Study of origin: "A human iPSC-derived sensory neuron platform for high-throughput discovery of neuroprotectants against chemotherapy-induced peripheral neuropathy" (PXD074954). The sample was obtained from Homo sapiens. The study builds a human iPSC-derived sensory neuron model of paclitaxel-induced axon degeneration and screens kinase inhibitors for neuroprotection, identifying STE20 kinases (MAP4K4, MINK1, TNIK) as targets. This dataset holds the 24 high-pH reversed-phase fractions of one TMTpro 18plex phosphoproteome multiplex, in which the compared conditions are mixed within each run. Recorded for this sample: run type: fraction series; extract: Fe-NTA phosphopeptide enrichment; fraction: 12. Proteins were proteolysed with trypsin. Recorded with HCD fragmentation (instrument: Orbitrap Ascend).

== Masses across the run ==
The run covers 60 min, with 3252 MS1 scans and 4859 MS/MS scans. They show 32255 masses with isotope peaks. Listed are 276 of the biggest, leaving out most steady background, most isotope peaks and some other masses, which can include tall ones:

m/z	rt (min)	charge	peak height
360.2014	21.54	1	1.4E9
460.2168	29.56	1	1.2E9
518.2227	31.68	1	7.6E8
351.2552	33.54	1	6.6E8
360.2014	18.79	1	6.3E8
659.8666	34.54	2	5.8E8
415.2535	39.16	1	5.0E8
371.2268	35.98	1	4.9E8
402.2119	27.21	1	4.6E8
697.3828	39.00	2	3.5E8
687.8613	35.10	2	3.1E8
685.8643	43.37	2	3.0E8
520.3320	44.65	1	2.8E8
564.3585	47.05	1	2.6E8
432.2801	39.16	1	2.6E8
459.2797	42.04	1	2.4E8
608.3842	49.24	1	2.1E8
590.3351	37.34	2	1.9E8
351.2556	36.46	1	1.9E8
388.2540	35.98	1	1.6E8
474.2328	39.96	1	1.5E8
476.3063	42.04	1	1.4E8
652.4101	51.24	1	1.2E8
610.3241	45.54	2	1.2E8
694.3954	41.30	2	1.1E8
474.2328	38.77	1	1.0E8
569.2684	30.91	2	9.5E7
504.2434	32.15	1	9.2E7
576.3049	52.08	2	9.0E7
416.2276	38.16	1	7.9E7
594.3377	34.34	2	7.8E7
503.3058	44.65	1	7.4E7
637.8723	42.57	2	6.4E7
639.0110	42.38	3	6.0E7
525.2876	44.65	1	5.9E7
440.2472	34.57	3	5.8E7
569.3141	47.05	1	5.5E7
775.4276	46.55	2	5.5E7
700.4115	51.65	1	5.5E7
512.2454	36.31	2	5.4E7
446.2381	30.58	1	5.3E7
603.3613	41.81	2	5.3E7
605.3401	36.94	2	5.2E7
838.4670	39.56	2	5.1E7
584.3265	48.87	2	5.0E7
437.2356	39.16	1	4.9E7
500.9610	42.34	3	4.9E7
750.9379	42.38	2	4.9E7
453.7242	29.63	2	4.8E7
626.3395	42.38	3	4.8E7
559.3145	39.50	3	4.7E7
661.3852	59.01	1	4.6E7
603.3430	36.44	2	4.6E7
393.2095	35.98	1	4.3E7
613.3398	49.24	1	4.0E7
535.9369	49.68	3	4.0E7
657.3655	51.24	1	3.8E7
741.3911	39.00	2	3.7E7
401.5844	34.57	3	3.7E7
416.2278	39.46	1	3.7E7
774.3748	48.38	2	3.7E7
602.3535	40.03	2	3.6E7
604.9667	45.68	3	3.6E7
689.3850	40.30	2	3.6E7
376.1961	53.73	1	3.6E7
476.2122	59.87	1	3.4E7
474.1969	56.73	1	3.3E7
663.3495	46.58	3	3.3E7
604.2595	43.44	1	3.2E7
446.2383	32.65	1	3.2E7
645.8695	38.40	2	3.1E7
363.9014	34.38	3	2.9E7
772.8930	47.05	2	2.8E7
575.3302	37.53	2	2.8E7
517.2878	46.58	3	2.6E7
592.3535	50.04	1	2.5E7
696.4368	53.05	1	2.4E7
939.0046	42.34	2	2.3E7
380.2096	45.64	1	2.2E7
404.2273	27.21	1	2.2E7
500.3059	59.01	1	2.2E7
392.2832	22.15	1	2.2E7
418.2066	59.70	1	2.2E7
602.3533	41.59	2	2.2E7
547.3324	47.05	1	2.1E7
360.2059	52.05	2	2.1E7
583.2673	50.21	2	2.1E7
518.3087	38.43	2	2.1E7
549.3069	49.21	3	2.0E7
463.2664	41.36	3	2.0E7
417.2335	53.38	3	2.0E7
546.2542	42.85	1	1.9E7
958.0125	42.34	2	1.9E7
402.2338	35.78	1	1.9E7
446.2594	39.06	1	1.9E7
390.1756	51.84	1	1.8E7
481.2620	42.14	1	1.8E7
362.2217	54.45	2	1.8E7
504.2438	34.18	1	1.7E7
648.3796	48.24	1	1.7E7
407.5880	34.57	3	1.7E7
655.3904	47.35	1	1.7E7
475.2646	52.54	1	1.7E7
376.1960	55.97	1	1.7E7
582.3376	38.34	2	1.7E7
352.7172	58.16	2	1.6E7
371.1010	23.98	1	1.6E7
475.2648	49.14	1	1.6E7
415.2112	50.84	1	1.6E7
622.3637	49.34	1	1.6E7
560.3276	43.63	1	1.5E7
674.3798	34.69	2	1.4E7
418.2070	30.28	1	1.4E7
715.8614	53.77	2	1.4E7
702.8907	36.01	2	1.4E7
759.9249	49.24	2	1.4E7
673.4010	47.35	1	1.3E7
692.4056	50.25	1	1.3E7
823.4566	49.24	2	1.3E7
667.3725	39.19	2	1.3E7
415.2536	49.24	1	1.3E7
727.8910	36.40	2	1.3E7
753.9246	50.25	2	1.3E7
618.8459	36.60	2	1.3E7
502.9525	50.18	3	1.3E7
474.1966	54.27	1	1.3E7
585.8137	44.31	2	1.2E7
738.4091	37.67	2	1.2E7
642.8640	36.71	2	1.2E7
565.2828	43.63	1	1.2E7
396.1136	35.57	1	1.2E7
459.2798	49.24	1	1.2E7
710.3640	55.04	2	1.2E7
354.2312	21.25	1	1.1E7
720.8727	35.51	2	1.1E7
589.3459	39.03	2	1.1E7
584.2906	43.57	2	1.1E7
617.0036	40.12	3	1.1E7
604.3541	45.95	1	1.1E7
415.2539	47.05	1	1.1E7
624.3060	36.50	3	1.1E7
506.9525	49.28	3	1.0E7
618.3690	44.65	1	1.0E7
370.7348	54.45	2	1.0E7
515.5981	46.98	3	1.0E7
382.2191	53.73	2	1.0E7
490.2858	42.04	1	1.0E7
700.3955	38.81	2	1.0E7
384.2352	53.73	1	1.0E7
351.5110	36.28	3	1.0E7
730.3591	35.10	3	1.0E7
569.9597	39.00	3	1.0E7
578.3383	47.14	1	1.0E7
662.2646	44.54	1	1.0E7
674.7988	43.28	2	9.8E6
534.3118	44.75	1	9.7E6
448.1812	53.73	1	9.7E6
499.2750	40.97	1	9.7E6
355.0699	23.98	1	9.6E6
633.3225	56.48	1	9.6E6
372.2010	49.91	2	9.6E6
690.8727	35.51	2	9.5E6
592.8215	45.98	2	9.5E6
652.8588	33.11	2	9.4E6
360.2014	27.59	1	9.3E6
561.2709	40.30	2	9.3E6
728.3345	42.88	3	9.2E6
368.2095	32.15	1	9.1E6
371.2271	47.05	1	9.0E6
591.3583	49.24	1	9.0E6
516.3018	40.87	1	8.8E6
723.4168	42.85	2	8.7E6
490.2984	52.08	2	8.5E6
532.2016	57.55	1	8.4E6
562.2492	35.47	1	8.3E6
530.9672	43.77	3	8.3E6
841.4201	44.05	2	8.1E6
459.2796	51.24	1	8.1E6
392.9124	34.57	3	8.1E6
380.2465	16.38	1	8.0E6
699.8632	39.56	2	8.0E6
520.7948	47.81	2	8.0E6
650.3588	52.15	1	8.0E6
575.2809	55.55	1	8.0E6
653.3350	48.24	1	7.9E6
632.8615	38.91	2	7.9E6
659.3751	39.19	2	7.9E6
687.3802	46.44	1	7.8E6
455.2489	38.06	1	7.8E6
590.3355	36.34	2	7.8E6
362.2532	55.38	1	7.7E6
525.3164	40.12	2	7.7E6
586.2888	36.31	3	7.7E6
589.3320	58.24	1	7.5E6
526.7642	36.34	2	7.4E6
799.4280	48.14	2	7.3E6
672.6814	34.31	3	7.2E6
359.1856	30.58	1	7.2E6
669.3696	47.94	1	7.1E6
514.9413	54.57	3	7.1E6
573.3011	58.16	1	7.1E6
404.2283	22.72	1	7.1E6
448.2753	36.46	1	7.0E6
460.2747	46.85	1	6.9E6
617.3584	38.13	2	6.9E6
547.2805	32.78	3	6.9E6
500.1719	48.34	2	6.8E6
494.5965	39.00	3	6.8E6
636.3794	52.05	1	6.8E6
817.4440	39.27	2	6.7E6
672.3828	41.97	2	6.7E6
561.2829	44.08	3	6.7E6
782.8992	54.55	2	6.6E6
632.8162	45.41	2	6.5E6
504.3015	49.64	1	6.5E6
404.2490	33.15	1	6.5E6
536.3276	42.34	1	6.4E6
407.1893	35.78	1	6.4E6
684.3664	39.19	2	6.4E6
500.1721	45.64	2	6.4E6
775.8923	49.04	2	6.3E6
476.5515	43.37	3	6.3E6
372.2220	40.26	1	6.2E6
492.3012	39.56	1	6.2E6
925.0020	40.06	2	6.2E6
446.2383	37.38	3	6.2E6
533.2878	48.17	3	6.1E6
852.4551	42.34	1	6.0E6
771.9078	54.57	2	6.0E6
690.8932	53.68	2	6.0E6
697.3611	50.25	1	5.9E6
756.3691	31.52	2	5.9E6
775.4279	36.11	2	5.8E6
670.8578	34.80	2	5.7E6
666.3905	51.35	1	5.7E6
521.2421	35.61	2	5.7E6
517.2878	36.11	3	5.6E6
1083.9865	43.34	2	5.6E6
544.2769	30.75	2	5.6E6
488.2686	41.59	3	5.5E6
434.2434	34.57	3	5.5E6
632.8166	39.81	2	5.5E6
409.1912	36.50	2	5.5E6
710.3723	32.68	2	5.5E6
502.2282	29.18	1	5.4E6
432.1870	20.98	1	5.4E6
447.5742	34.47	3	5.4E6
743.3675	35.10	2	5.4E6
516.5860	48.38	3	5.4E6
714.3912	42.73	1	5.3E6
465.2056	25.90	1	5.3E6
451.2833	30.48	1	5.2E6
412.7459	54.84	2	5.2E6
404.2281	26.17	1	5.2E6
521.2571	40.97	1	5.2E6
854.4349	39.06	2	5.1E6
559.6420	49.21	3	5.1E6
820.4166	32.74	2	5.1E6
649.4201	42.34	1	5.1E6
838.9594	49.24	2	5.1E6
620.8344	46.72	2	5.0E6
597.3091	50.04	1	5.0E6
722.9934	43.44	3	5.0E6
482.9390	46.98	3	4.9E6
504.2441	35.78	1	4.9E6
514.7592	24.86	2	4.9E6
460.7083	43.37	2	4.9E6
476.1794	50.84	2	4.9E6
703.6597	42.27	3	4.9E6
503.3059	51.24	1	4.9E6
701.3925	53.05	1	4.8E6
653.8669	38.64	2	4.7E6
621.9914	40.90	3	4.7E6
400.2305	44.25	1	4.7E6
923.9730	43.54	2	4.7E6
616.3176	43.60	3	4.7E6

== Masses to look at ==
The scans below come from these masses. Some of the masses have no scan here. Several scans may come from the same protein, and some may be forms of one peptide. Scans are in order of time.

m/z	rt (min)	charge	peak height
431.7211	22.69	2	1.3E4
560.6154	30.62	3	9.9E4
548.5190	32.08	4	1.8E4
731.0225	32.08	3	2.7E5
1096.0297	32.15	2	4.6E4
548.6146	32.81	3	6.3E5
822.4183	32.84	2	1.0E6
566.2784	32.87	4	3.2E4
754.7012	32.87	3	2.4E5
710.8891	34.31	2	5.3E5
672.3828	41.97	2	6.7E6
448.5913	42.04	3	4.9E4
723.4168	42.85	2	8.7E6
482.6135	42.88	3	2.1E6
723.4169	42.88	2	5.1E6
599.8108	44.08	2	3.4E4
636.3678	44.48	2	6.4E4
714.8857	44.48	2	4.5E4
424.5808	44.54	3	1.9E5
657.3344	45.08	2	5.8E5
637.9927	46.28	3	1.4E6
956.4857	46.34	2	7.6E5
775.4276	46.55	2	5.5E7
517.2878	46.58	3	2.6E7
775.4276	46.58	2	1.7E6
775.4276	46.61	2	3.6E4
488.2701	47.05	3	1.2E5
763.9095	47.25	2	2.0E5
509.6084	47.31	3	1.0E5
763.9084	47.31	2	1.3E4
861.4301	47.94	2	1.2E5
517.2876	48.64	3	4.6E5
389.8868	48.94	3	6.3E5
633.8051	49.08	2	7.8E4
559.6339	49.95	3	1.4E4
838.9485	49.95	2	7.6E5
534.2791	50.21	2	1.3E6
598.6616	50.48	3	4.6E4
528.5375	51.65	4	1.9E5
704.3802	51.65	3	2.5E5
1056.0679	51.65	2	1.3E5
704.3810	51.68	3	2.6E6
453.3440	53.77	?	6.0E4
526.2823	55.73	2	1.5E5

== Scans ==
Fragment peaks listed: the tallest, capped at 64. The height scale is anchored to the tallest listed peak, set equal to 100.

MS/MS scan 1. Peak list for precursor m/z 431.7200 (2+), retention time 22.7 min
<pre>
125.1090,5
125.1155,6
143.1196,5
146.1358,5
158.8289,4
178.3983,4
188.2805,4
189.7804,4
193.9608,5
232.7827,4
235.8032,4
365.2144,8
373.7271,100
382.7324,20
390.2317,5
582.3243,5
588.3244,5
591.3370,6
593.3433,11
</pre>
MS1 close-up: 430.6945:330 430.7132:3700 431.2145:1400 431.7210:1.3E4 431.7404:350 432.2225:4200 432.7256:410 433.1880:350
Assignment: unassigned

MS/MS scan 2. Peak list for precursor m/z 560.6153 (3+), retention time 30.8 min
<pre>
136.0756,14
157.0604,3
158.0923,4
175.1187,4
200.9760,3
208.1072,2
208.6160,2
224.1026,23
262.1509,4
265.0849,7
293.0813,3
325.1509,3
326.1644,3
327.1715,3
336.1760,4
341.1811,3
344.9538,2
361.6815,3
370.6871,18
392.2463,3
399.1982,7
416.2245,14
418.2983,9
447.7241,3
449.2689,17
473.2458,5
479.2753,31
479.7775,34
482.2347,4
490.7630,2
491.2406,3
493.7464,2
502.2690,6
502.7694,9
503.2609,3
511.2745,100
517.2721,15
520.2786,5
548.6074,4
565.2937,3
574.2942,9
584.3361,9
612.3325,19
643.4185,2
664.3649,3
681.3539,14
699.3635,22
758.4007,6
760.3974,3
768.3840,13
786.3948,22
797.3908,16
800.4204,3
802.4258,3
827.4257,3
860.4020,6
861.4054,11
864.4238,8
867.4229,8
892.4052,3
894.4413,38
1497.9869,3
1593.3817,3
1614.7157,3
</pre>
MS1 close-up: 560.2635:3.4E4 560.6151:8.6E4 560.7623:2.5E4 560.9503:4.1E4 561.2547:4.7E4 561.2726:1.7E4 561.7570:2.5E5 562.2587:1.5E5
Assignment: [+304.2071]-SGYSSPGS[-18.0106]PGTPGSR (prob. 0.85)
Labelled peaks: {"894.4413": "y10", "224.1026": "internal PGS[-18.0106]", "786.3948": "b5", "699.3635": "b4", "612.3325": "b3", "370.6871": "y8++", "449.2689": "b2", "797.3908": "y9", "517.2721": "y5", "416.2245": "y4", "681.3539": "b4-H2O", "136.0756": "imm. Y", "768.3840": "b5-H2O", "584.3361": "a3", "574.2942": "y6", "399.1982": "y9++", "758.4007": "a5", "482.2347": "y11-H2O++", "158.0923": "y1-NH3", "262.1509": "y2", "175.1187": "y1", "336.1760": "y7++", "327.1715": "y7-H2O++", "491.2406": "y11++", "447.7241": "y10++", "325.1509": "internal S[-18.0106]PGT", "392.2463": "b1", "361.6815": "y8-H2O++", "208.6160": "y4++"}

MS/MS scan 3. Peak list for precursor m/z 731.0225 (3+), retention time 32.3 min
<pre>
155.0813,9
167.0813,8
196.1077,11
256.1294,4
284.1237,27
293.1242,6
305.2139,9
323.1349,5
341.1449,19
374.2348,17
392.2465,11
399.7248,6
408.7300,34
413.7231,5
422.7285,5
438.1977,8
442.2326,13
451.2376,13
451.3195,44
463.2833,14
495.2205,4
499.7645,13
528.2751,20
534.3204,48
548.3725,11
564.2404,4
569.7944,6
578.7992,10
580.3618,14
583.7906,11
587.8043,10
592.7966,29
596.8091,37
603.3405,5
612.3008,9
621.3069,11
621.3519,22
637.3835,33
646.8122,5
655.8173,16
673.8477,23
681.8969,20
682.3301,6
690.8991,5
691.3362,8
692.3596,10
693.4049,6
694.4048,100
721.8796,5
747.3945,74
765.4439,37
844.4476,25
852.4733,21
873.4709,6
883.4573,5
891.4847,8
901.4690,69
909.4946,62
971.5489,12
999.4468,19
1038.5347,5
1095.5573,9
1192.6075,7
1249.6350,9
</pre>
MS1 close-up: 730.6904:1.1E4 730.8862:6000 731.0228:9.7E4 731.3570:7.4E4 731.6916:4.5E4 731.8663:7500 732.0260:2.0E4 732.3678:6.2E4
Assignment: [+304.2071]-SAASGS[+79.9663]PGPGEGSAGGEK[+304.2071] (prob. 0.99)
Labelled peaks: {"694.4048": "y4", "747.3945": "b6-H3PO4", "901.4690": "b8-H3PO4", "909.4946": "y7", "534.3204": "b3", "451.3195": "y1", "765.4439": "y5", "596.8091": "y10++", "637.3835": "y3", "284.1237": "internal PGE", "844.4476": "b7-H3PO4", "673.8477": "y12++", "621.3519": "b4", "852.4733": "y6", "999.4468": "b8", "341.1449": "internal GPGE", "580.3618": "y2", "463.2833": "b2", "392.2465": "b1", "587.8043": "y10-H2O++", "1095.5573": "y9", "155.0813": "internal PG", "305.2139": "whole tag", "1249.6350": "y11", "438.1977": "internal PGPGE", "891.4847": "y7-H2O", "1192.6075": "y10", "603.3405": "b4-H2O", "1038.5347": "y8", "495.2205": "internal PGPGEG"}

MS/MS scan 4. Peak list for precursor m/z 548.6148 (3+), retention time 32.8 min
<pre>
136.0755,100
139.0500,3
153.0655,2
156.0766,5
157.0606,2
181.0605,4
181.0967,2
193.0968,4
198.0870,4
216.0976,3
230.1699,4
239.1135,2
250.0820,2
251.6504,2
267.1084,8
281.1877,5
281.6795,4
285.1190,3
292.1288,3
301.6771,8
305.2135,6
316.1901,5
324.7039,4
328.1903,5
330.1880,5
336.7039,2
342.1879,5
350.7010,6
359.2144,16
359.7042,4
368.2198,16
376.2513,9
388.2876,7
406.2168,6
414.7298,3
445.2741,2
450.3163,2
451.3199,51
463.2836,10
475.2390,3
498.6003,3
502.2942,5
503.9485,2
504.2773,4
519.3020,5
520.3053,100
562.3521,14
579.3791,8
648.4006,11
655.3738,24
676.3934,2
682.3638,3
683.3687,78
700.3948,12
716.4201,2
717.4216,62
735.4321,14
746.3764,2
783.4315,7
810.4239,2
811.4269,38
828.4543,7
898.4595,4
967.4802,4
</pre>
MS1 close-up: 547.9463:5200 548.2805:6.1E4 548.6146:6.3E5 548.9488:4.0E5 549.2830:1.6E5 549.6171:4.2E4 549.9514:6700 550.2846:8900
Assignment: [+304.2071]-ASGYQSS[+79.9663]QK[+304.2071] (prob. 0.99)
Labelled peaks: {"520.3053": "b3", "136.0755": "imm. Y", "683.3687": "b4", "451.3199": "y1", "811.4269": "b5", "655.3738": "a4", "368.2198": "y4-H3PO4++", "735.4321": "y4-H3PO4", "562.3521": "y2-NH3", "648.4006": "y3-H3PO4", "463.2836": "b2", "376.2513": "b1", "579.3791": "y2", "783.4315": "a5", "305.2135": "whole tag", "502.2942": "b3-H2O", "967.4802": "b7-H3PO4", "281.6795": "y2-NH3++", "324.7039": "y3-H3PO4++", "898.4595": "b6", "198.0870": "internal QS-H2O", "292.1288": "internal YQ", "216.0976": "internal QS", "746.3764": "y3", "445.2741": "b2-H2O"}

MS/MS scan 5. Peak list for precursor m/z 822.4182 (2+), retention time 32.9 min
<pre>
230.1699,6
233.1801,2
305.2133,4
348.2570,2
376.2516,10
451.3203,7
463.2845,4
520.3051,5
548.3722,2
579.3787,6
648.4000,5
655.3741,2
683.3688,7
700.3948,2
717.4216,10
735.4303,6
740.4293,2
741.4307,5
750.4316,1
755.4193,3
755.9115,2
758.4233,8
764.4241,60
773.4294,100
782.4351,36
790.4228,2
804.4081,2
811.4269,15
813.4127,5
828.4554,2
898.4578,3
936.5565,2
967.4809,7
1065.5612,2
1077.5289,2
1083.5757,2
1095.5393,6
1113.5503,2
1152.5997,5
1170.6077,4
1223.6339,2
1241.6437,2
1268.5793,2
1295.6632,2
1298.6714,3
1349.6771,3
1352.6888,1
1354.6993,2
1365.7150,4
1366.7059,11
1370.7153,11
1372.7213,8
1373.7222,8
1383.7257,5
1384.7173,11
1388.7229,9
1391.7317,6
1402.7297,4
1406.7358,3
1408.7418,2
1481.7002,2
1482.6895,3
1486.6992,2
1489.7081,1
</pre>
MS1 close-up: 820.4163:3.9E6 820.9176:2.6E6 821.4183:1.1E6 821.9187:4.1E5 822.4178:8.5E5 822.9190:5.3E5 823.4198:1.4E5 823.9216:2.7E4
The same neutral mass as scan 4, in a different charge state and at about the same time. Shared peaks include scan 4's b1, b2, b3, b4, b5, b6, y1 and y2.
Assignment: [+304.2071]-ASGYQSS[+79.9663]QK[+304.2071] (prob. 0.98)
Labelled peaks: {"773.4294": "precursor-H3PO4++", "811.4269": "b5", "376.2516": "b1", "967.4809": "b7-H3PO4", "683.3688": "b4", "451.3203": "y1", "735.4303": "y4-H3PO4", "579.3787": "y2", "1095.5393": "b8-H3PO4", "648.4000": "y3-H3PO4", "813.4127": "precursor-H2O++", "520.3051": "b3", "305.2133": "whole tag", "1170.6077": "y8-H3PO4", "463.2845": "b2", "898.4578": "b6", "655.3741": "a4", "348.2570": "a1", "1268.5793": "y8", "1083.5757": "y7-H3PO4"}

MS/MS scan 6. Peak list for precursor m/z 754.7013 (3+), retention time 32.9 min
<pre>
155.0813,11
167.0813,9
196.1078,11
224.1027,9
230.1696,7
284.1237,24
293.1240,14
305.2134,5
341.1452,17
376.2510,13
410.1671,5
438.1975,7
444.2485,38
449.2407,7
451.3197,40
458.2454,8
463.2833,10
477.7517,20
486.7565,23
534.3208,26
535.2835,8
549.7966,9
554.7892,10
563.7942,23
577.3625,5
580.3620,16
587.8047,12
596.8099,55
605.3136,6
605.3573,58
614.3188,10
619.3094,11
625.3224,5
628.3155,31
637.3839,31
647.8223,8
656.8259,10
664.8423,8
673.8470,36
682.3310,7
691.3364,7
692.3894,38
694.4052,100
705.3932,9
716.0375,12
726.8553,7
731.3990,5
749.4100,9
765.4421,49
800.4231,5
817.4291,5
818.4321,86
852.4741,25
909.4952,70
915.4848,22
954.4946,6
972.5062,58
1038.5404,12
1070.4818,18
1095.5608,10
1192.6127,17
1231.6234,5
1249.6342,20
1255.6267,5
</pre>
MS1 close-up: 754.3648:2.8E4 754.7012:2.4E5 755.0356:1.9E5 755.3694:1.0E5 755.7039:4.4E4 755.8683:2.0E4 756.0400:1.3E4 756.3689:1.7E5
Compared with scan 3, this peptide measures about 71.04 Da heavier. The peaks in common include scan 3's y6, y7, y8, y9, y10, y10++, y11 and y12++. Shifted by that mass: that scan's b1 to 463.2833 (b2 here), b2 to 534.3208 (b3 here), b3 to 605.3573 (b4 here), b4 to 692.3894 (b5 here), b8 to 1070.4818 (b9 here).
Assignment: [+304.2071]-ASAASGS[+79.9663]PGPGEGSAGGEK[+304.2071] (prob. 0.99)
Labelled peaks: {"694.4052": "y4", "818.4321": "b7-H3PO4", "909.4952": "y7", "972.5062": "b9-H3PO4", "605.3573": "b4", "596.8099": "y10++", "765.4421": "y5", "451.3197": "y1", "692.3894": "b5", "673.8470": "y12++", "637.3839": "y3", "534.3208": "b3", "852.4741": "y6", "284.1237": "internal PGE", "915.4848": "b8-H3PO4", "1249.6342": "y11", "1070.4818": "b9", "1192.6127": "y10", "341.1452": "internal GPGE", "580.3620": "y2", "376.2510": "b1", "1038.5404": "y8", "587.8047": "y10-H2O++", "155.0813": "internal PG", "1095.5608": "y9", "463.2833": "b2", "749.4100": "b6", "664.8423": "y12-H2O++", "438.1975": "internal PGPGE", "625.3224": "y11++", "1255.6267": "b12-H3PO4", "305.2134": "whole tag", "1231.6234": "y11-H2O", "731.3990": "b6-H2O", "577.3625": "a4"}

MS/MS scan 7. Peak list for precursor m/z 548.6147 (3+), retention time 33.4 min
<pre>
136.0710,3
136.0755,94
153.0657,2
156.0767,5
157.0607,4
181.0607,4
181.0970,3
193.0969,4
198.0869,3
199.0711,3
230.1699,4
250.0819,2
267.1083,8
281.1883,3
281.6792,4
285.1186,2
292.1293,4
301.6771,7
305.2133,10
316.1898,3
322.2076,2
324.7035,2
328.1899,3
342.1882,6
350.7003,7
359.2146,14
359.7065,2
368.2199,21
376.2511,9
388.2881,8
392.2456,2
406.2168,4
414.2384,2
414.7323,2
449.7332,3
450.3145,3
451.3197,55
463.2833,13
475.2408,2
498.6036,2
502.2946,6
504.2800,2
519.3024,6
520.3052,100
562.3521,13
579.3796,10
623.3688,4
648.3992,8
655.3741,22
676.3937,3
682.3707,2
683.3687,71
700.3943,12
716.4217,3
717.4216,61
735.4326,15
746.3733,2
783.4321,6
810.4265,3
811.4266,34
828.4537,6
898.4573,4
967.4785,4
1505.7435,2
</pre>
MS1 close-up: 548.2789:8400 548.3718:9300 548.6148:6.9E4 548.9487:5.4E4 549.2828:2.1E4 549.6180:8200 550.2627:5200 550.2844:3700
The same precursor as scan 4. Recurring here: that scan's b2, b3, b4, b5, b6, y1, y2 and y3.
Assignment: [+304.2071]-ASGYQSS[+79.9663]QK[+304.2071] (prob. 0.99)
Labelled peaks: {"520.3052": "b3", "136.0755": "imm. Y", "683.3687": "b4", "451.3197": "y1", "811.4266": "b5", "655.3741": "a4", "368.2199": "y4-H3PO4++", "735.4326": "y4-H3PO4", "562.3521": "y2-NH3", "463.2833": "b2", "305.2133": "whole tag", "579.3796": "y2", "376.2511": "b1", "648.3992": "y3-H3PO4", "502.2946": "b3-H2O", "783.4321": "a5", "281.6792": "y2-NH3++", "967.4785": "b7-H3PO4", "292.1293": "internal YQ", "898.4573": "b6", "746.3733": "y3", "324.7035": "y3-H3PO4++"}

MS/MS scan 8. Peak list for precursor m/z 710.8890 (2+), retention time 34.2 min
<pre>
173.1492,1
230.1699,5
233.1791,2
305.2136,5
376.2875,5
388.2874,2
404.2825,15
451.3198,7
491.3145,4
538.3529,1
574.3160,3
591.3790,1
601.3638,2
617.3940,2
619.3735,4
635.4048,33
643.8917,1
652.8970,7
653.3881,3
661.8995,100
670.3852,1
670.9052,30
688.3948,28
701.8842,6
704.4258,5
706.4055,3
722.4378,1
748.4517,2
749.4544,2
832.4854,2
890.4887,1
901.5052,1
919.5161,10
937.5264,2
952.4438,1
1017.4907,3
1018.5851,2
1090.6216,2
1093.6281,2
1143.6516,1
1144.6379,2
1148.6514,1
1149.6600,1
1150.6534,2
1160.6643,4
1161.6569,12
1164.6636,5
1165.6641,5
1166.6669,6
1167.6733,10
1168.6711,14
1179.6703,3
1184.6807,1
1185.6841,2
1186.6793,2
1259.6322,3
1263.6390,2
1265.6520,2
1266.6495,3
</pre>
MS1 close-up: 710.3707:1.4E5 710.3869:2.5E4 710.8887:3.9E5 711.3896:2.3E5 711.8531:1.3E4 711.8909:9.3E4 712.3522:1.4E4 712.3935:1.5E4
Assignment: [+304.2071]-VSQS[+79.9663]PSK[+304.2071] (prob. 0.95)
Labelled peaks: {"661.8995": "precursor-H3PO4++", "635.4048": "y3", "688.3948": "b4-H3PO4", "404.2825": "b1", "919.5161": "y6-H3PO4", "451.3198": "y1", "701.8842": "precursor-H2O++", "305.2136": "whole tag", "704.4258": "y4-H3PO4", "376.2875": "a1", "491.3145": "b2", "619.3735": "b3", "1017.4907": "y6", "617.3940": "y3-H2O", "832.4854": "y5-H3PO4", "601.3638": "b3-H2O", "538.3529": "y2", "591.3790": "a3", "952.4438": "b6-H2O"}

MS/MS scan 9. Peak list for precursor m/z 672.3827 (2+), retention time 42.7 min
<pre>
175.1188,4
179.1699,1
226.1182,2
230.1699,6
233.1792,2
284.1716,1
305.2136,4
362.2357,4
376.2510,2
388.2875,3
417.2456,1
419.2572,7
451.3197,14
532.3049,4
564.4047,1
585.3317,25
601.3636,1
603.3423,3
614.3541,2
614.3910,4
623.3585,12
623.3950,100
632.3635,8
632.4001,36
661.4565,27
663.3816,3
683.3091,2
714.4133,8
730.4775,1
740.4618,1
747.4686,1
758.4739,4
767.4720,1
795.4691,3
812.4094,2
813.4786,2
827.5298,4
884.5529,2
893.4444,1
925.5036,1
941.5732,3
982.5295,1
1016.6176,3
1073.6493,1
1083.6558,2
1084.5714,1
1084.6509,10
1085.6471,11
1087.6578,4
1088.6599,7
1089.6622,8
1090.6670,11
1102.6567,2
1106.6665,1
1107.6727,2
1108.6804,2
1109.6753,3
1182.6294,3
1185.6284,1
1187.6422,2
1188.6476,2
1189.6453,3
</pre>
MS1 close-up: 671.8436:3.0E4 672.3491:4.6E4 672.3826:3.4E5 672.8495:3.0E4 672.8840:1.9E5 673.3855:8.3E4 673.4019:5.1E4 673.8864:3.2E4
Assignment: [+304.2071]-GGPS[+79.9663]PLK[+304.2071] (prob. 0.99)
Labelled peaks: {"623.3950": "precursor-H3PO4++", "661.4565": "y3", "585.3317": "b4-H3PO4", "451.3197": "y1", "419.2572": "b2", "362.2357": "b1", "827.5298": "y5-H3PO4", "305.2136": "whole tag", "795.4691": "b6-H3PO4", "663.3816": "precursor-H2O++", "683.3091": "b4", "884.5529": "y6-H3PO4", "893.4444": "b6", "730.4775": "y4-H3PO4", "564.4047": "y2", "925.5036": "y5", "982.5295": "y6"}

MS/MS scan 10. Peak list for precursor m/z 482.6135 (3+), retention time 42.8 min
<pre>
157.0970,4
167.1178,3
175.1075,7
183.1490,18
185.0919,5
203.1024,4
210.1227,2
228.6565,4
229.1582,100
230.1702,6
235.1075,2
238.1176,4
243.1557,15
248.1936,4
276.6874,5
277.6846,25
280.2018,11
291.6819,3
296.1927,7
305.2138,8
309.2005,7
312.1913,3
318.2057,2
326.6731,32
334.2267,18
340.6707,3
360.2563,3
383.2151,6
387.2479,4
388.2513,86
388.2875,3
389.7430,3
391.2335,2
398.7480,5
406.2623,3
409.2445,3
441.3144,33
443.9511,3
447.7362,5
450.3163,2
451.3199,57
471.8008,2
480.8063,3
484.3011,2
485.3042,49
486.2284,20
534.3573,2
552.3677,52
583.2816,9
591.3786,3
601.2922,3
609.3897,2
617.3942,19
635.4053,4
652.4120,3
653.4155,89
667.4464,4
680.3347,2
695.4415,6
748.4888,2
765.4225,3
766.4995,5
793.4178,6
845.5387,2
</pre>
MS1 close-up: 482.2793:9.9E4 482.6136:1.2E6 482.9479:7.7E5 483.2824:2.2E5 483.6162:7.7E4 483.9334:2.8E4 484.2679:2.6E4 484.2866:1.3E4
Assignment: [+304.2071]-T[+79.9663]PPITTK[+304.2071] (prob. 0.99)
Labelled peaks: {"653.4155": "y3", "451.3199": "y1", "552.3677": "y2", "485.3042": "b2-H3PO4", "486.2284": "b1", "583.2816": "b2", "305.2138": "whole tag", "793.4178": "b4", "695.4415": "b4-H3PO4", "276.6874": "y2++", "766.4995": "y4", "635.4053": "y3-H2O", "765.4225": "a4", "312.1913": "internal PIT", "480.8063": "y6++", "409.2445": "internal PPIT", "471.8008": "y6-H2O++", "534.3573": "y2-H2O", "680.3347": "b3", "318.2057": "y3-H2O++", "748.4888": "y4-H2O", "845.5387": "y5-H2O"}

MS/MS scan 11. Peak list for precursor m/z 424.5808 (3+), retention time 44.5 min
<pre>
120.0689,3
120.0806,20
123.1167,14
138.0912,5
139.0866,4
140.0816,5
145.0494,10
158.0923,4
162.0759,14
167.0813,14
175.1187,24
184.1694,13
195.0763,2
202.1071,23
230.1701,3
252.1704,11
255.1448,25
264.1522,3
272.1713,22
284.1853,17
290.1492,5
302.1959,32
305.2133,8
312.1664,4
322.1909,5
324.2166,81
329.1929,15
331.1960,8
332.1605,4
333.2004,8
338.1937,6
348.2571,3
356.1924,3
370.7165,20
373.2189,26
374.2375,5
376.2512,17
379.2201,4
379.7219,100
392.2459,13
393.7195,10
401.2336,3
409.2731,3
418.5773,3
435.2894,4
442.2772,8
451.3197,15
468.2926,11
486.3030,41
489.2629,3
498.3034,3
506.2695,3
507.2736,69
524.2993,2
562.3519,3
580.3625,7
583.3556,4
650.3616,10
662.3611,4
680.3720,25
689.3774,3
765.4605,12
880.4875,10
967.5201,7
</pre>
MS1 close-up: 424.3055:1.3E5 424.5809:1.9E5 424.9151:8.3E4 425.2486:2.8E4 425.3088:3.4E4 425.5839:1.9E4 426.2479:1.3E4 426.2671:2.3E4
Assignment: [+304.2071]-SDIS[-18.0106]PLTPR (prob. 0.90)
Labelled peaks: {"507.2736": "b2", "486.3030": "y4", "373.2189": "y3", "255.1448": "y2-NH3", "175.1187": "y1", "272.1713": "y2", "392.2459": "b1", "765.4605": "y7", "468.2926": "y4-H2O", "880.4875": "y8", "305.2133": "whole tag", "583.3556": "y5", "158.0923": "y1-NH3", "489.2629": "b2-H2O", "356.1924": "y3-NH3", "689.3774": "b4", "418.5773": "precursor-H2O+++"}

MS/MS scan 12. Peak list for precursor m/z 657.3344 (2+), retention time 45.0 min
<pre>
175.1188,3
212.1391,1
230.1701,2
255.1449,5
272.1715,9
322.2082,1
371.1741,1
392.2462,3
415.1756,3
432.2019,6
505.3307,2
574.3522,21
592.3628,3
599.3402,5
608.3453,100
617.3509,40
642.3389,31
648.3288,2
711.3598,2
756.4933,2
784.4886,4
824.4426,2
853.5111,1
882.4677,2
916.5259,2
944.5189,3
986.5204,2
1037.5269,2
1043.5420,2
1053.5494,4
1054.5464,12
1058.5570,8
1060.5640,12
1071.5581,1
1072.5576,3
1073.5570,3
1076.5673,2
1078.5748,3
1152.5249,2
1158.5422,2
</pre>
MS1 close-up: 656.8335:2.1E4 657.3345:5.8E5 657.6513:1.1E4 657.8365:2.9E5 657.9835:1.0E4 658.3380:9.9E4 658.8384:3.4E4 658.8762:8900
Assignment: [+304.2071]-SLS[+79.9663]PIC[+57.0215]PR (prob. 0.99)
Labelled peaks: {"608.3453": "precursor-H3PO4++", "642.3389": "y5", "574.3522": "b3-H3PO4", "272.1715": "y2", "432.2019": "y3", "255.1449": "y2-NH3", "784.4886": "b5-H3PO4", "944.5189": "b6-H3PO4", "415.1756": "y3-NH3", "392.2462": "b1", "175.1188": "y1", "648.3288": "precursor-H2O++", "824.4426": "y7-H3PO4", "711.3598": "y6-H3PO4", "882.4677": "b5", "505.3307": "b2", "371.1741": "internal PIC[+57.0215]"}

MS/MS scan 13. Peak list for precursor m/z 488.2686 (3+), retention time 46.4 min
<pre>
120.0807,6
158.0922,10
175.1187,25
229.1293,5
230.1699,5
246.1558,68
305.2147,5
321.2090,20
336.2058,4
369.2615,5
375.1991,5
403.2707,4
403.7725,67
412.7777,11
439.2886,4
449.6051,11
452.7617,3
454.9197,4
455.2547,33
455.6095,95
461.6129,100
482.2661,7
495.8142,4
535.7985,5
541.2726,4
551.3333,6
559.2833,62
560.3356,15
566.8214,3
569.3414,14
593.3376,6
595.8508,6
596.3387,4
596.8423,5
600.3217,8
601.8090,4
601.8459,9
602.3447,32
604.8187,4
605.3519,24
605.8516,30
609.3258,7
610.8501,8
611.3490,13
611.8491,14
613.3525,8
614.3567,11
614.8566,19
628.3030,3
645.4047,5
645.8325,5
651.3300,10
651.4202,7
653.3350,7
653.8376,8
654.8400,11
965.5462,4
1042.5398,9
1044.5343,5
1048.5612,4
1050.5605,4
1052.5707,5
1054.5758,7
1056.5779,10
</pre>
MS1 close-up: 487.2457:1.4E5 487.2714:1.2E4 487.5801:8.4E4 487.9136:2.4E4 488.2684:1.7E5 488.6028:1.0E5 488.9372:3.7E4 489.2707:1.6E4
Assignment: [+304.2071]-K[+304.2071]S[+79.9663]PSEAR (prob. 0.98)
Labelled peaks: {"455.6095": "precursor-H3PO4+++", "246.1558": "y2", "403.7725": "b2-H3PO4++", "559.2833": "y5", "175.1187": "y1", "560.3356": "b5-H3PO4++", "158.0922": "y1-NH3", "600.3217": "b5-H2O++", "482.2661": "precursor-H2O+++", "609.3258": "b5++", "595.8508": "b6-H3PO4++", "369.2615": "b1++", "229.1293": "y2-NH3", "535.7985": "b4-H2O++", "305.2147": "whole tag", "375.1991": "y3", "495.8142": "b4-H3PO4++", "541.2726": "y5-H2O", "628.3030": "y6-H3PO4", "452.7617": "b2++"}

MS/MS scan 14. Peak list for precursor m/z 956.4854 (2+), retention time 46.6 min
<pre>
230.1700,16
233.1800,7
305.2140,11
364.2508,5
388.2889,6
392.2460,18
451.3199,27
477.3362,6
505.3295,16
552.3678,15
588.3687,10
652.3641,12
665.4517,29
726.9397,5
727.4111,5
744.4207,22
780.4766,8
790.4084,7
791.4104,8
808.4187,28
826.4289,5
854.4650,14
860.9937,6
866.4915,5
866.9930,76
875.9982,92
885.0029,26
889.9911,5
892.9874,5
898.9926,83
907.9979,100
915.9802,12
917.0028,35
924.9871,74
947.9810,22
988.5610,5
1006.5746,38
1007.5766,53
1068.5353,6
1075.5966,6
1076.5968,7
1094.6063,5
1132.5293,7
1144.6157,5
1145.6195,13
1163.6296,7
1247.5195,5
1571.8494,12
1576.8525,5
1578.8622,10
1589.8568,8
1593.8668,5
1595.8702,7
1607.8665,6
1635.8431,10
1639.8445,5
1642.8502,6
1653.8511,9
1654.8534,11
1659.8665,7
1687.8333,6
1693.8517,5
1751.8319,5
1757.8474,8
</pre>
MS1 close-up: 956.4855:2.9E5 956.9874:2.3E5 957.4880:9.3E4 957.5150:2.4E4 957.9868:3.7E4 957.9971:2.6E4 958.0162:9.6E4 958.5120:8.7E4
Assignment: [+304.2071]-SLM[+15.9949]SS[+79.9663]PEDLTK[+304.2071] (prob. 0.90); else [+304.2071]-SLM[+15.9949]S[+79.9663]SPEDLTK[+304.2071] (prob. 0.10)
Too few site-determining ions to place the modification firmly.
Labelled peaks (first sequence): {"1006.5746": "y6", "665.4517": "y3", "808.4187": "b5-H3PO4", "451.3199": "y1", "392.2460": "b1", "505.3295": "b2", "552.3678": "y2", "652.3641": "b3", "305.2140": "whole tag", "588.3687": "b3-CH4SO", "780.4766": "y4", "1076.5968": "y7-H3PO4 M+1", "477.3362": "a2", "1075.5966": "y7-H3PO4", "988.5610": "y6-H2O", "364.2508": "a1", "1247.5195": "b8"}

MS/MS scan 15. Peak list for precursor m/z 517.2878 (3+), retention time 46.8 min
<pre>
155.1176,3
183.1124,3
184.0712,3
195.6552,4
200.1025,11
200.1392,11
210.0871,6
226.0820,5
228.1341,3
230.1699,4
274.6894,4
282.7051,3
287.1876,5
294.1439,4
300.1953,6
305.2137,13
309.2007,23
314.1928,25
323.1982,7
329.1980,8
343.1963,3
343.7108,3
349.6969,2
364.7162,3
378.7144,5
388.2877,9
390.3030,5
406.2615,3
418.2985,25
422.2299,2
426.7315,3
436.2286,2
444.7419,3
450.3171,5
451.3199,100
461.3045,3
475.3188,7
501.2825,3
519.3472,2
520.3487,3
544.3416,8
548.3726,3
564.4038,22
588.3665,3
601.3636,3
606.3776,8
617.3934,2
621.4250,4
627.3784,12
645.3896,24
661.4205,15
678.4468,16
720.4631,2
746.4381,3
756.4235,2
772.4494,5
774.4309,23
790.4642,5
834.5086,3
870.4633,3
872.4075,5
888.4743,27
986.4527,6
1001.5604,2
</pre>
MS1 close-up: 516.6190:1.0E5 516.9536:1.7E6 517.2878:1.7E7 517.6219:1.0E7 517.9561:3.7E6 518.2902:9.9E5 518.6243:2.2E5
Assignment: [+304.2071]-IGS[+79.9663]TENLK[+304.2071] (prob. 0.95)
Labelled peaks: {"451.3199": "y1", "888.4743": "b6-H3PO4", "418.2985": "b1", "645.3896": "b4-H3PO4", "774.4309": "b5-H3PO4", "564.4038": "y2", "678.4468": "y3", "661.4205": "y3-NH3", "305.2137": "whole tag", "200.1392": "internal NL-CO", "544.3416": "b3-H3PO4", "475.3188": "b2", "986.4527": "b6", "390.3030": "a1", "872.4075": "b5", "790.4642": "y4-NH3", "282.7051": "y2++", "228.1341": "internal NL", "1001.5604": "b7-H3PO4"}

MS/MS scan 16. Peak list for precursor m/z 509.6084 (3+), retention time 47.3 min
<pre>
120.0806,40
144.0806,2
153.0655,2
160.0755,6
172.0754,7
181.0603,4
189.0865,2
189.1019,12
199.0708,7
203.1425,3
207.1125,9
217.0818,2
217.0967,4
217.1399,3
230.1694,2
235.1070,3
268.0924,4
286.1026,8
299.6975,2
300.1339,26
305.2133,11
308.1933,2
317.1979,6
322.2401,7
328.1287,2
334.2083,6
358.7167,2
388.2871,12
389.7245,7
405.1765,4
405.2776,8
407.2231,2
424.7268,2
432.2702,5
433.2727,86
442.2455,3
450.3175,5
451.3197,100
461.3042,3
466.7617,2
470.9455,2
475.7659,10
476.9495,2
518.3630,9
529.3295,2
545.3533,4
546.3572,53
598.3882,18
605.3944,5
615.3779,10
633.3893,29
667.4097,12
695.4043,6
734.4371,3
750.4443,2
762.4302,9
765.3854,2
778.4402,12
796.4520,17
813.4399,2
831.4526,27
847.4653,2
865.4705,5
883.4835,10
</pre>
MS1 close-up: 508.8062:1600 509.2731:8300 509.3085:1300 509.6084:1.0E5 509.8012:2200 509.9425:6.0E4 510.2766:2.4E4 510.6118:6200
Assignment: [+304.2071]-QLSES[+79.9663]FK[+304.2071] (prob. 0.99)
Labelled peaks: {"451.3197": "y1", "433.2727": "b1", "546.3572": "b2", "120.0806": "imm. F", "633.3893": "b3", "831.4526": "b5-H3PO4", "598.3882": "y2", "796.4520": "y4-H3PO4", "667.4097": "y3-H3PO4", "305.2133": "whole tag", "883.4835": "y5-H3PO4", "615.3779": "b3-H2O", "518.3630": "a2", "762.4302": "b4", "405.2776": "a1", "199.0708": "internal SE-H2O", "334.2083": "y3-H3PO4++", "605.3944": "a3", "442.2455": "y5-H3PO4++", "734.4371": "a4", "476.9495": "precursor-H3PO4+++", "529.3295": "b2-NH3", "765.3854": "y3", "189.0865": "internal SE-CO", "217.0818": "internal SE", "299.6975": "y2++"}

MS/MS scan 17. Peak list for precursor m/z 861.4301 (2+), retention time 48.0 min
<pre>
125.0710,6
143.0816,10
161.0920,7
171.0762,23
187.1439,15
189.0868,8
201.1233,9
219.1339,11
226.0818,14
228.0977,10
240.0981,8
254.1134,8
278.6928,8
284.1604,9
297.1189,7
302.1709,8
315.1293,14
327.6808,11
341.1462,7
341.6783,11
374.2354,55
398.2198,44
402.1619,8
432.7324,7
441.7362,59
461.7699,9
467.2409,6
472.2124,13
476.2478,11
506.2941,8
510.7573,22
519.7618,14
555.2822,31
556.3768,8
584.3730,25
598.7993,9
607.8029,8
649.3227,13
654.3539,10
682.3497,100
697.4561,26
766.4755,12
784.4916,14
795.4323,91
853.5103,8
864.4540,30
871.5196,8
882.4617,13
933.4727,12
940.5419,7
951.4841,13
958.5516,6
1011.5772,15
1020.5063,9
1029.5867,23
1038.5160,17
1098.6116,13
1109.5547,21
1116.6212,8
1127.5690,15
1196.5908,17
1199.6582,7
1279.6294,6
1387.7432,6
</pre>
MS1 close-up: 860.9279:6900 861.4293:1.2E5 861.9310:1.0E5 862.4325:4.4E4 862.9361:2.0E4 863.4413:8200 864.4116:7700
Assignment: [+304.2071]-S[+79.9663]PILSSSASTSTLS (prob. 0.99)
Labelled peaks: {"682.3497": "b3", "795.4323": "b4", "864.4540": "b5-H2O", "697.4561": "b4-H3PO4", "584.3730": "b3-H3PO4", "1029.5867": "b8-H3PO4", "171.0762": "internal ST-H2O", "1109.5547": "b8-H2O", "1038.5160": "b7-H2O", "1196.5908": "b9-H2O", "1127.5690": "b8", "784.4916": "b5-H3PO4", "951.4841": "b6-H2O", "472.2124": "b1", "882.4617": "b5", "219.1339": "y2", "654.3539": "a3", "201.1233": "y2-H2O", "302.1709": "y3-H2O", "1116.6212": "b9-H3PO4", "871.5196": "b6-H3PO4", "189.0868": "internal ST", "161.0920": "internal ST-CO", "958.5516": "b7-H3PO4"}

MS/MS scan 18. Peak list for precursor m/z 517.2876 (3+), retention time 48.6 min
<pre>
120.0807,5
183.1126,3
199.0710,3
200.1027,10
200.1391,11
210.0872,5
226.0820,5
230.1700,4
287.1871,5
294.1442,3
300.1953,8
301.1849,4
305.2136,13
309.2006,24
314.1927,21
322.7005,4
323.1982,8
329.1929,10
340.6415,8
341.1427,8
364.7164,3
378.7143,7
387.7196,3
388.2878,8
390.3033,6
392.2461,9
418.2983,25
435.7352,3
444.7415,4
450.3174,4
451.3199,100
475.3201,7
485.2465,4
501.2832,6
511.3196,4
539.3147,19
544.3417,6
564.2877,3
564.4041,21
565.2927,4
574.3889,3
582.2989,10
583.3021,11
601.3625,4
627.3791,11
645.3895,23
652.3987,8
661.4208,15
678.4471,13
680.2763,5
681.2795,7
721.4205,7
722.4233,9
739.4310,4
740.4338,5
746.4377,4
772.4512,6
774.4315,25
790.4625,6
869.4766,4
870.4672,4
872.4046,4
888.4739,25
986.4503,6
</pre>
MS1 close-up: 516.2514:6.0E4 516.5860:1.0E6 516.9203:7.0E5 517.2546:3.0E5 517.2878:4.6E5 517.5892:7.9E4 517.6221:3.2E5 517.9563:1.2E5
Same precursor as scan 15, but 2 min later. The peaks in common include that scan's b1, b2, b5, b6, y1, y2 and y3.
Assignment: [+304.2071]-IGS[+79.9663]TENLK[+304.2071] (prob. 0.90); else [+304.2071]-IGST[+79.9663]ENLK[+304.2071] (prob. 0.05)
Too few site-determining ions to place the modification firmly.
Labelled peaks (first sequence): {"451.3199": "y1", "418.2983": "b1", "888.4739": "b6-H3PO4", "774.4315": "b5-H3PO4", "645.3895": "b4-H3PO4", "564.4041": "y2", "661.4208": "y3-NH3", "305.2136": "whole tag", "678.4471": "y3", "475.3201": "b2", "544.3417": "b3-H3PO4", "986.4503": "b6", "790.4625": "y4-NH3", "390.3033": "a1", "872.4046": "b5"}

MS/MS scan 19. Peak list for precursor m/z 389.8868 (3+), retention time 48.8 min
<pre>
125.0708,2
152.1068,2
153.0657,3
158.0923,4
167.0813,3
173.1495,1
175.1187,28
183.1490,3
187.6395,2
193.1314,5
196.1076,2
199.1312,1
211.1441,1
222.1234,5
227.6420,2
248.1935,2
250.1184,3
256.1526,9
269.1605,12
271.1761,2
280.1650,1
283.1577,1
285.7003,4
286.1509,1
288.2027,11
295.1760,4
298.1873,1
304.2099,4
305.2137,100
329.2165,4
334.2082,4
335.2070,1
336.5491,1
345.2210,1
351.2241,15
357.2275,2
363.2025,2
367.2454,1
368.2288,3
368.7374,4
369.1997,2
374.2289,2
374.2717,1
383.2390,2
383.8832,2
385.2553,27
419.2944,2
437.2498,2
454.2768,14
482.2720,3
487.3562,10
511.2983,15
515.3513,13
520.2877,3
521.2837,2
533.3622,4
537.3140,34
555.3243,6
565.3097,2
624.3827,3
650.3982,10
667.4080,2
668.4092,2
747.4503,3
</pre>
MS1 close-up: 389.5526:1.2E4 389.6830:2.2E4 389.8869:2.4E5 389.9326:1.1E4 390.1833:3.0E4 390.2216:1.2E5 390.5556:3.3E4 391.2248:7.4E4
Assignment: [+304.2071]-PLT[+79.9663]SPLR (prob. 0.80)
Labelled peaks: {"305.2137": "whole tag", "175.1187": "y1", "385.2553": "y3", "454.2768": "y4-H2O", "515.3513": "b2", "288.2027": "y2", "487.3562": "a2", "555.3243": "y5-H3PO4", "193.1314": "y3++", "158.0923": "y1-NH3", "368.2288": "y3-NH3", "668.4092": "y6-H3PO4", "383.8832": "precursor-H2O+++", "271.1761": "y2-NH3", "357.2275": "precursor-H3PO4+++", "227.6420": "y4-H2O++", "374.2717": "a1", "367.2454": "y3-H2O"}

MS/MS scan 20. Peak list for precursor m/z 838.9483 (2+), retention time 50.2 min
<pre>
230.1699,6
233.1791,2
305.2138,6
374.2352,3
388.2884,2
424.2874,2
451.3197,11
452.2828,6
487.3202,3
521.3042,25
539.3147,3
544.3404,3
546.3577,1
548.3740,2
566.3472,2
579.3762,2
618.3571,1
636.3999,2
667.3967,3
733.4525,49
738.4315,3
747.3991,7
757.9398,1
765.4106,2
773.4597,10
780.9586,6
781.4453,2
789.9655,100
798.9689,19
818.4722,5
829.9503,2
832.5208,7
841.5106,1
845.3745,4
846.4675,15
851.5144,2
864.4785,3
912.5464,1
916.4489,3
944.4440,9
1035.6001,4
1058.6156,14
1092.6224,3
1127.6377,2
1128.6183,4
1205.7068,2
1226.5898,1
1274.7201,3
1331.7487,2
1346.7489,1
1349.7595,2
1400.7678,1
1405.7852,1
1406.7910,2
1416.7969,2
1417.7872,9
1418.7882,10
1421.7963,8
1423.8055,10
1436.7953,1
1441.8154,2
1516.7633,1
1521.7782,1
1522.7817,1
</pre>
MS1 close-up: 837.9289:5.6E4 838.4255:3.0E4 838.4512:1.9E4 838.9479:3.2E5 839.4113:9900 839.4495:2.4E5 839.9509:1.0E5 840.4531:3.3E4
Assignment: [+304.2071]-FS[+79.9663]PEVPGQK[+304.2071] (prob. 0.99)
Labelled peaks: {"789.9655": "precursor-H3PO4++", "733.4525": "y4", "521.3042": "b2-H3PO4", "846.4675": "b5-H3PO4", "1058.6156": "y7", "451.3197": "y1", "944.4440": "b5", "832.5208": "y5", "747.3991": "b4-H3PO4", "452.2828": "b1", "305.2138": "whole tag", "845.3745": "b4", "916.4489": "a5", "636.3999": "y3", "424.2874": "a1", "829.9503": "precursor-H2O++", "1127.6377": "y8-H3PO4", "579.3762": "y2", "618.3571": "b3-H3PO4"}

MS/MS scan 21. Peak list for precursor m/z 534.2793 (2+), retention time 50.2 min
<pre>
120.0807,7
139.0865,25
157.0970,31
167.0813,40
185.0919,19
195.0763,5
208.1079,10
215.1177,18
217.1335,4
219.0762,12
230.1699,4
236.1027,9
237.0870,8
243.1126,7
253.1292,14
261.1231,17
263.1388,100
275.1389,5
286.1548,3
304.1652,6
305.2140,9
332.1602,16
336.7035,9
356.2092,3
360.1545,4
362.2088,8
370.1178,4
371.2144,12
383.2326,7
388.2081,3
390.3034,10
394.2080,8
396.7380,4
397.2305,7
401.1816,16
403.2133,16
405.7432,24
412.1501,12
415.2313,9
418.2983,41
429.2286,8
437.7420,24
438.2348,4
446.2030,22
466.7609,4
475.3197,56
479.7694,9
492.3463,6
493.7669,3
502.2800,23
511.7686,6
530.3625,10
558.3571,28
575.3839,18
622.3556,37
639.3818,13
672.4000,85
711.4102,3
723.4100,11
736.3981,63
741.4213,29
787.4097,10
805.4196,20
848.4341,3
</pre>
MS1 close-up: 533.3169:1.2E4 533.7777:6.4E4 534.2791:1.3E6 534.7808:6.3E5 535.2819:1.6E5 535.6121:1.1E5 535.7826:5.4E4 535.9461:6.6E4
Assignment: [+304.2071]-LGM[+15.9949]NS[-18.0106]PF (prob. 0.90)
Labelled peaks: {"263.1388": "y2", "672.4000": "b4-CH4SO", "736.3981": "b4", "475.3197": "b2", "418.2983": "b1", "622.3556": "b3", "741.4213": "b5-CH4SO", "558.3571": "b3-CH4SO", "502.2800": "precursor-CH4SO++", "446.2030": "y4", "805.4196": "b5", "332.1602": "y3", "390.3034": "a1", "787.4097": "b5-H2O", "305.2140": "whole tag", "120.0807": "imm. F"}

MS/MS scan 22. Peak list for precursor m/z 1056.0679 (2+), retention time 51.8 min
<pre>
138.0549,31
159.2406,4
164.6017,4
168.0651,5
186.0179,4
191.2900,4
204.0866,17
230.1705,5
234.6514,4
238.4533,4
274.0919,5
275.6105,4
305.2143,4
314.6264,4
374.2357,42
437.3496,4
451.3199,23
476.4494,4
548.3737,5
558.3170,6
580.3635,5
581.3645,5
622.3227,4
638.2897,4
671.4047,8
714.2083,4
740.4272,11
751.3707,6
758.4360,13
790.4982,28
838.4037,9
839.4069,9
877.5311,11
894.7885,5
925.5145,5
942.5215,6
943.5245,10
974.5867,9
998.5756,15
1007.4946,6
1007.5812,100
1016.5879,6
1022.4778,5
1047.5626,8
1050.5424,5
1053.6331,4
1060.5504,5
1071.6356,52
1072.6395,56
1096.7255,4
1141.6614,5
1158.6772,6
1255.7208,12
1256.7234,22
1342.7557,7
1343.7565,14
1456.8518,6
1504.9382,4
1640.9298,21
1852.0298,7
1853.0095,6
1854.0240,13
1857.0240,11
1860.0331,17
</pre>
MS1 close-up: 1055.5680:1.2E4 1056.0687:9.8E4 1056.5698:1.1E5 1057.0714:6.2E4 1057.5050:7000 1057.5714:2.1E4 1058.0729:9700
Assignment: [+304.2071]-S[+79.9663]PSLSPSPPSPLEK[+304.2071] (prob. 0.99)
Labelled peaks: {"1072.6395": "y7 M+1", "1071.6356": "y7", "790.4982": "y4", "451.3199": "y1", "758.4360": "b5-H3PO4", "1255.7208": "y9", "877.5311": "y5", "974.5867": "y6", "838.4037": "b5-H2O", "1047.5626": "precursor-NH3++", "671.4047": "b4-H3PO4", "1342.7557": "y10", "558.3170": "b3-H3PO4", "751.3707": "b4-H2O", "942.5215": "b7-H3PO4", "1158.6772": "y8", "580.3635": "y2", "305.2143": "whole tag", "1053.6331": "y7-H2O", "638.2897": "b3-H2O"}

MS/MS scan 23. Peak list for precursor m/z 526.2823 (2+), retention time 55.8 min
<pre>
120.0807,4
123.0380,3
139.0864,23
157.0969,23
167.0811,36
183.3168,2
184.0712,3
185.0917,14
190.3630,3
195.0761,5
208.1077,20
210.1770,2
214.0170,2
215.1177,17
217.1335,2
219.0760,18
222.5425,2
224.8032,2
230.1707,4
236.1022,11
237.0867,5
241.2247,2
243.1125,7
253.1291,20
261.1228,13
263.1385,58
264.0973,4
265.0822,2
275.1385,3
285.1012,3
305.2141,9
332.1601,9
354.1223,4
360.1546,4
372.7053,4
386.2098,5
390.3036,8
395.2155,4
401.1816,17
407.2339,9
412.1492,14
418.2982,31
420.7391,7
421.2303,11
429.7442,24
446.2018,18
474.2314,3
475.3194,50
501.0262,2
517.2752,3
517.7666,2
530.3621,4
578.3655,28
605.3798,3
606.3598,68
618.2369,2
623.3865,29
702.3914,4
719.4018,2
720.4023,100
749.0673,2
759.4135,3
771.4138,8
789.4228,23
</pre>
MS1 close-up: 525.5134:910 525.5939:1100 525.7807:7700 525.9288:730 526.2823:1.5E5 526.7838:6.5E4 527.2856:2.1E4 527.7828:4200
Against scan 21, the neutral mass is about 15.99 Da lighter. Shared peaks include that scan's b1, b2, y2, y3 and y4. Shifted by that mass: that scan's b3 to 606.3598, b4 to 720.4023, b5 to 789.4228.
Assignment: [+304.2071]-LGMNS[-18.0106]PF (prob. 0.90)
Labelled peaks: {"720.4023": "b4", "606.3598": "b3", "263.1385": "y2", "475.3194": "b2", "167.0811": "internal S[-18.0106]P", "418.2982": "b1", "578.3655": "a3", "139.0864": "internal S[-18.0106]P-CO", "789.4228": "b5", "446.2018": "y4", "332.1601": "y3", "305.2141": "whole tag", "390.3036": "a1", "771.4138": "b5-H2O", "120.0807": "imm. F", "702.3914": "b4-H2O", "517.2752": "precursor-H2O++", "184.0712": "internal NS[-18.0106]", "517.7666": "precursor-NH3++"}

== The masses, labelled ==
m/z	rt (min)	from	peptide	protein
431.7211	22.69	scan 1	no label	-
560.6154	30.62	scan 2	[+304.2071]-SGYSSPGS[-18.0106]PGTPGSR	MAPT
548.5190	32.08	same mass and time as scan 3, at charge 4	[+304.2071]-SAASGS[+79.9663]PGPGEGSAGGEK[+304.2071]	TRIM28
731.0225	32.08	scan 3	[+304.2071]-SAASGS[+79.9663]PGPGEGSAGGEK[+304.2071]	TRIM28
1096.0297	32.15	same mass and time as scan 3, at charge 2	[+304.2071]-SAASGS[+79.9663]PGPGEGSAGGEK[+304.2071]	TRIM28
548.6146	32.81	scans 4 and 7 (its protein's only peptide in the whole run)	[+304.2071]-ASGYQSS[+79.9663]QK[+304.2071]	HDGF (rests on one peptide)
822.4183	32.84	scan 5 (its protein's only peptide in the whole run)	[+304.2071]-ASGYQSS[+79.9663]QK[+304.2071]	HDGF (rests on one peptide)
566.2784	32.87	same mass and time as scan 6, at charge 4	[+304.2071]-ASAASGS[+79.9663]PGPGEGSAGGEK[+304.2071]	TRIM28
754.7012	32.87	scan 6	[+304.2071]-ASAASGS[+79.9663]PGPGEGSAGGEK[+304.2071]	TRIM28
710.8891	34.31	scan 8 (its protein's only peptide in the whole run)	[+304.2071]-VSQS[+79.9663]PSK[+304.2071]	STX18 (rests on one peptide)
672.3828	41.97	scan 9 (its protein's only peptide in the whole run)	[+304.2071]-GGPS[+79.9663]PLK[+304.2071]	ADGRG1 (or a close relative) (rests on one peptide)
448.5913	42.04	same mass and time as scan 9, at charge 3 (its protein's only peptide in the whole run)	[+304.2071]-GGPS[+79.9663]PLK[+304.2071]	ADGRG1 (or a close relative) (rests on one peptide)
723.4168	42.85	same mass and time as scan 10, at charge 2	[+304.2071]-T[+79.9663]PPITTK[+304.2071]	ZC3H13
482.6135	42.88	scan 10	[+304.2071]-T[+79.9663]PPITTK[+304.2071]	ZC3H13
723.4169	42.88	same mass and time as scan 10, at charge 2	[+304.2071]-T[+79.9663]PPITTK[+304.2071]	ZC3H13
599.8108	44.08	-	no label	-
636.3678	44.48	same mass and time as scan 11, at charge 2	[+304.2071]-SDIS[-18.0106]PLTPR	MAP1B
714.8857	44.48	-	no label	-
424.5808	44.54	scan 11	[+304.2071]-SDIS[-18.0106]PLTPR	MAP1B
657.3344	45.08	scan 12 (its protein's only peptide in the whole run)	[+304.2071]-SLS[+79.9663]PIC[+57.0215]PR	SPATA18 (rests on one peptide)
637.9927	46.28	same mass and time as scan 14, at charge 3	[+304.2071]-SLM[+15.9949]SS[+79.9663]PEDLTK[+304.2071] (site uncertain)	MAP1B
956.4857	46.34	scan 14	[+304.2071]-SLM[+15.9949]SS[+79.9663]PEDLTK[+304.2071] (site uncertain)	MAP1B
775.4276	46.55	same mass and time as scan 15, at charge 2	[+304.2071]-IGS[+79.9663]TENLK[+304.2071]	MAPT
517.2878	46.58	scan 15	[+304.2071]-IGS[+79.9663]TENLK[+304.2071]	MAPT
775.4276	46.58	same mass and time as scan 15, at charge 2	[+304.2071]-IGS[+79.9663]TENLK[+304.2071]	MAPT
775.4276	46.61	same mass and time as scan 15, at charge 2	[+304.2071]-IGS[+79.9663]TENLK[+304.2071]	MAPT
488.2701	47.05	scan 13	[+304.2071]-K[+304.2071]S[+79.9663]PSEAR	MAP1B
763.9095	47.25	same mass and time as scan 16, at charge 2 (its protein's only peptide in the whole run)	[+304.2071]-QLSES[+79.9663]FK[+304.2071]	SSRP1 (rests on one peptide)
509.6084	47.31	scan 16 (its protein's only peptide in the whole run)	[+304.2071]-QLSES[+79.9663]FK[+304.2071]	SSRP1 (rests on one peptide)
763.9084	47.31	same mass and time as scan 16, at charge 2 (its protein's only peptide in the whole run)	[+304.2071]-QLSES[+79.9663]FK[+304.2071]	SSRP1 (rests on one peptide)
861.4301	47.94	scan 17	[+304.2071]-S[+79.9663]PILSSSASTSTLS	TEX2
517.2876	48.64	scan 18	[+304.2071]-IGS[+79.9663]TENLK[+304.2071] (site uncertain)	MAPT
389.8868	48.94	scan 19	[+304.2071]-PLT[+79.9663]SPLR (uncertain)	-
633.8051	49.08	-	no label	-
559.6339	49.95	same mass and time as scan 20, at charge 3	[+304.2071]-FS[+79.9663]PEVPGQK[+304.2071]	MAP1B
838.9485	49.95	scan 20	[+304.2071]-FS[+79.9663]PEVPGQK[+304.2071]	MAP1B
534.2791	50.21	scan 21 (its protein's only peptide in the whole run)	[+304.2071]-LGM[+15.9949]NS[-18.0106]PF	TMEM94 (rests on one peptide)
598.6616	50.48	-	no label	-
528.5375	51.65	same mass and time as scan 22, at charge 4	[+304.2071]-S[+79.9663]PSLSPSPPSPLEK[+304.2071]	MAP1B
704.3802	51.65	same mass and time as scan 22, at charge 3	[+304.2071]-S[+79.9663]PSLSPSPPSPLEK[+304.2071]	MAP1B
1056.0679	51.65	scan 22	[+304.2071]-S[+79.9663]PSLSPSPPSPLEK[+304.2071]	MAP1B
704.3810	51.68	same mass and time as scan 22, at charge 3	[+304.2071]-S[+79.9663]PSLSPSPPSPLEK[+304.2071]	MAP1B
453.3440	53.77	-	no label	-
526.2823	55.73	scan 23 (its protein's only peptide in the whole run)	[+304.2071]-LGMNS[-18.0106]PF	TMEM94 (rests on one peptide)

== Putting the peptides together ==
- Scans 2, 15 and 18: 2 peptides of Microtubule-associated protein tau (MAPT, P10636). These scans cover residues 512-526 and 577-584 of its 758 residues.
- Scans 3 and 6: 2 peptides of Transcription intermediary factor 1-beta (TRIM28, Q13263). These scans cover residues 13-31 of its 835 residues.
- Scans 11, 13, 14, 20 and 22: 5 peptides of Microtubule-associated protein 1B (MAP1B, P46821). These scans cover residues 90-98, 828-838, 1256-1269, 1782-1790 and 2071-2077 of its 2468 residues.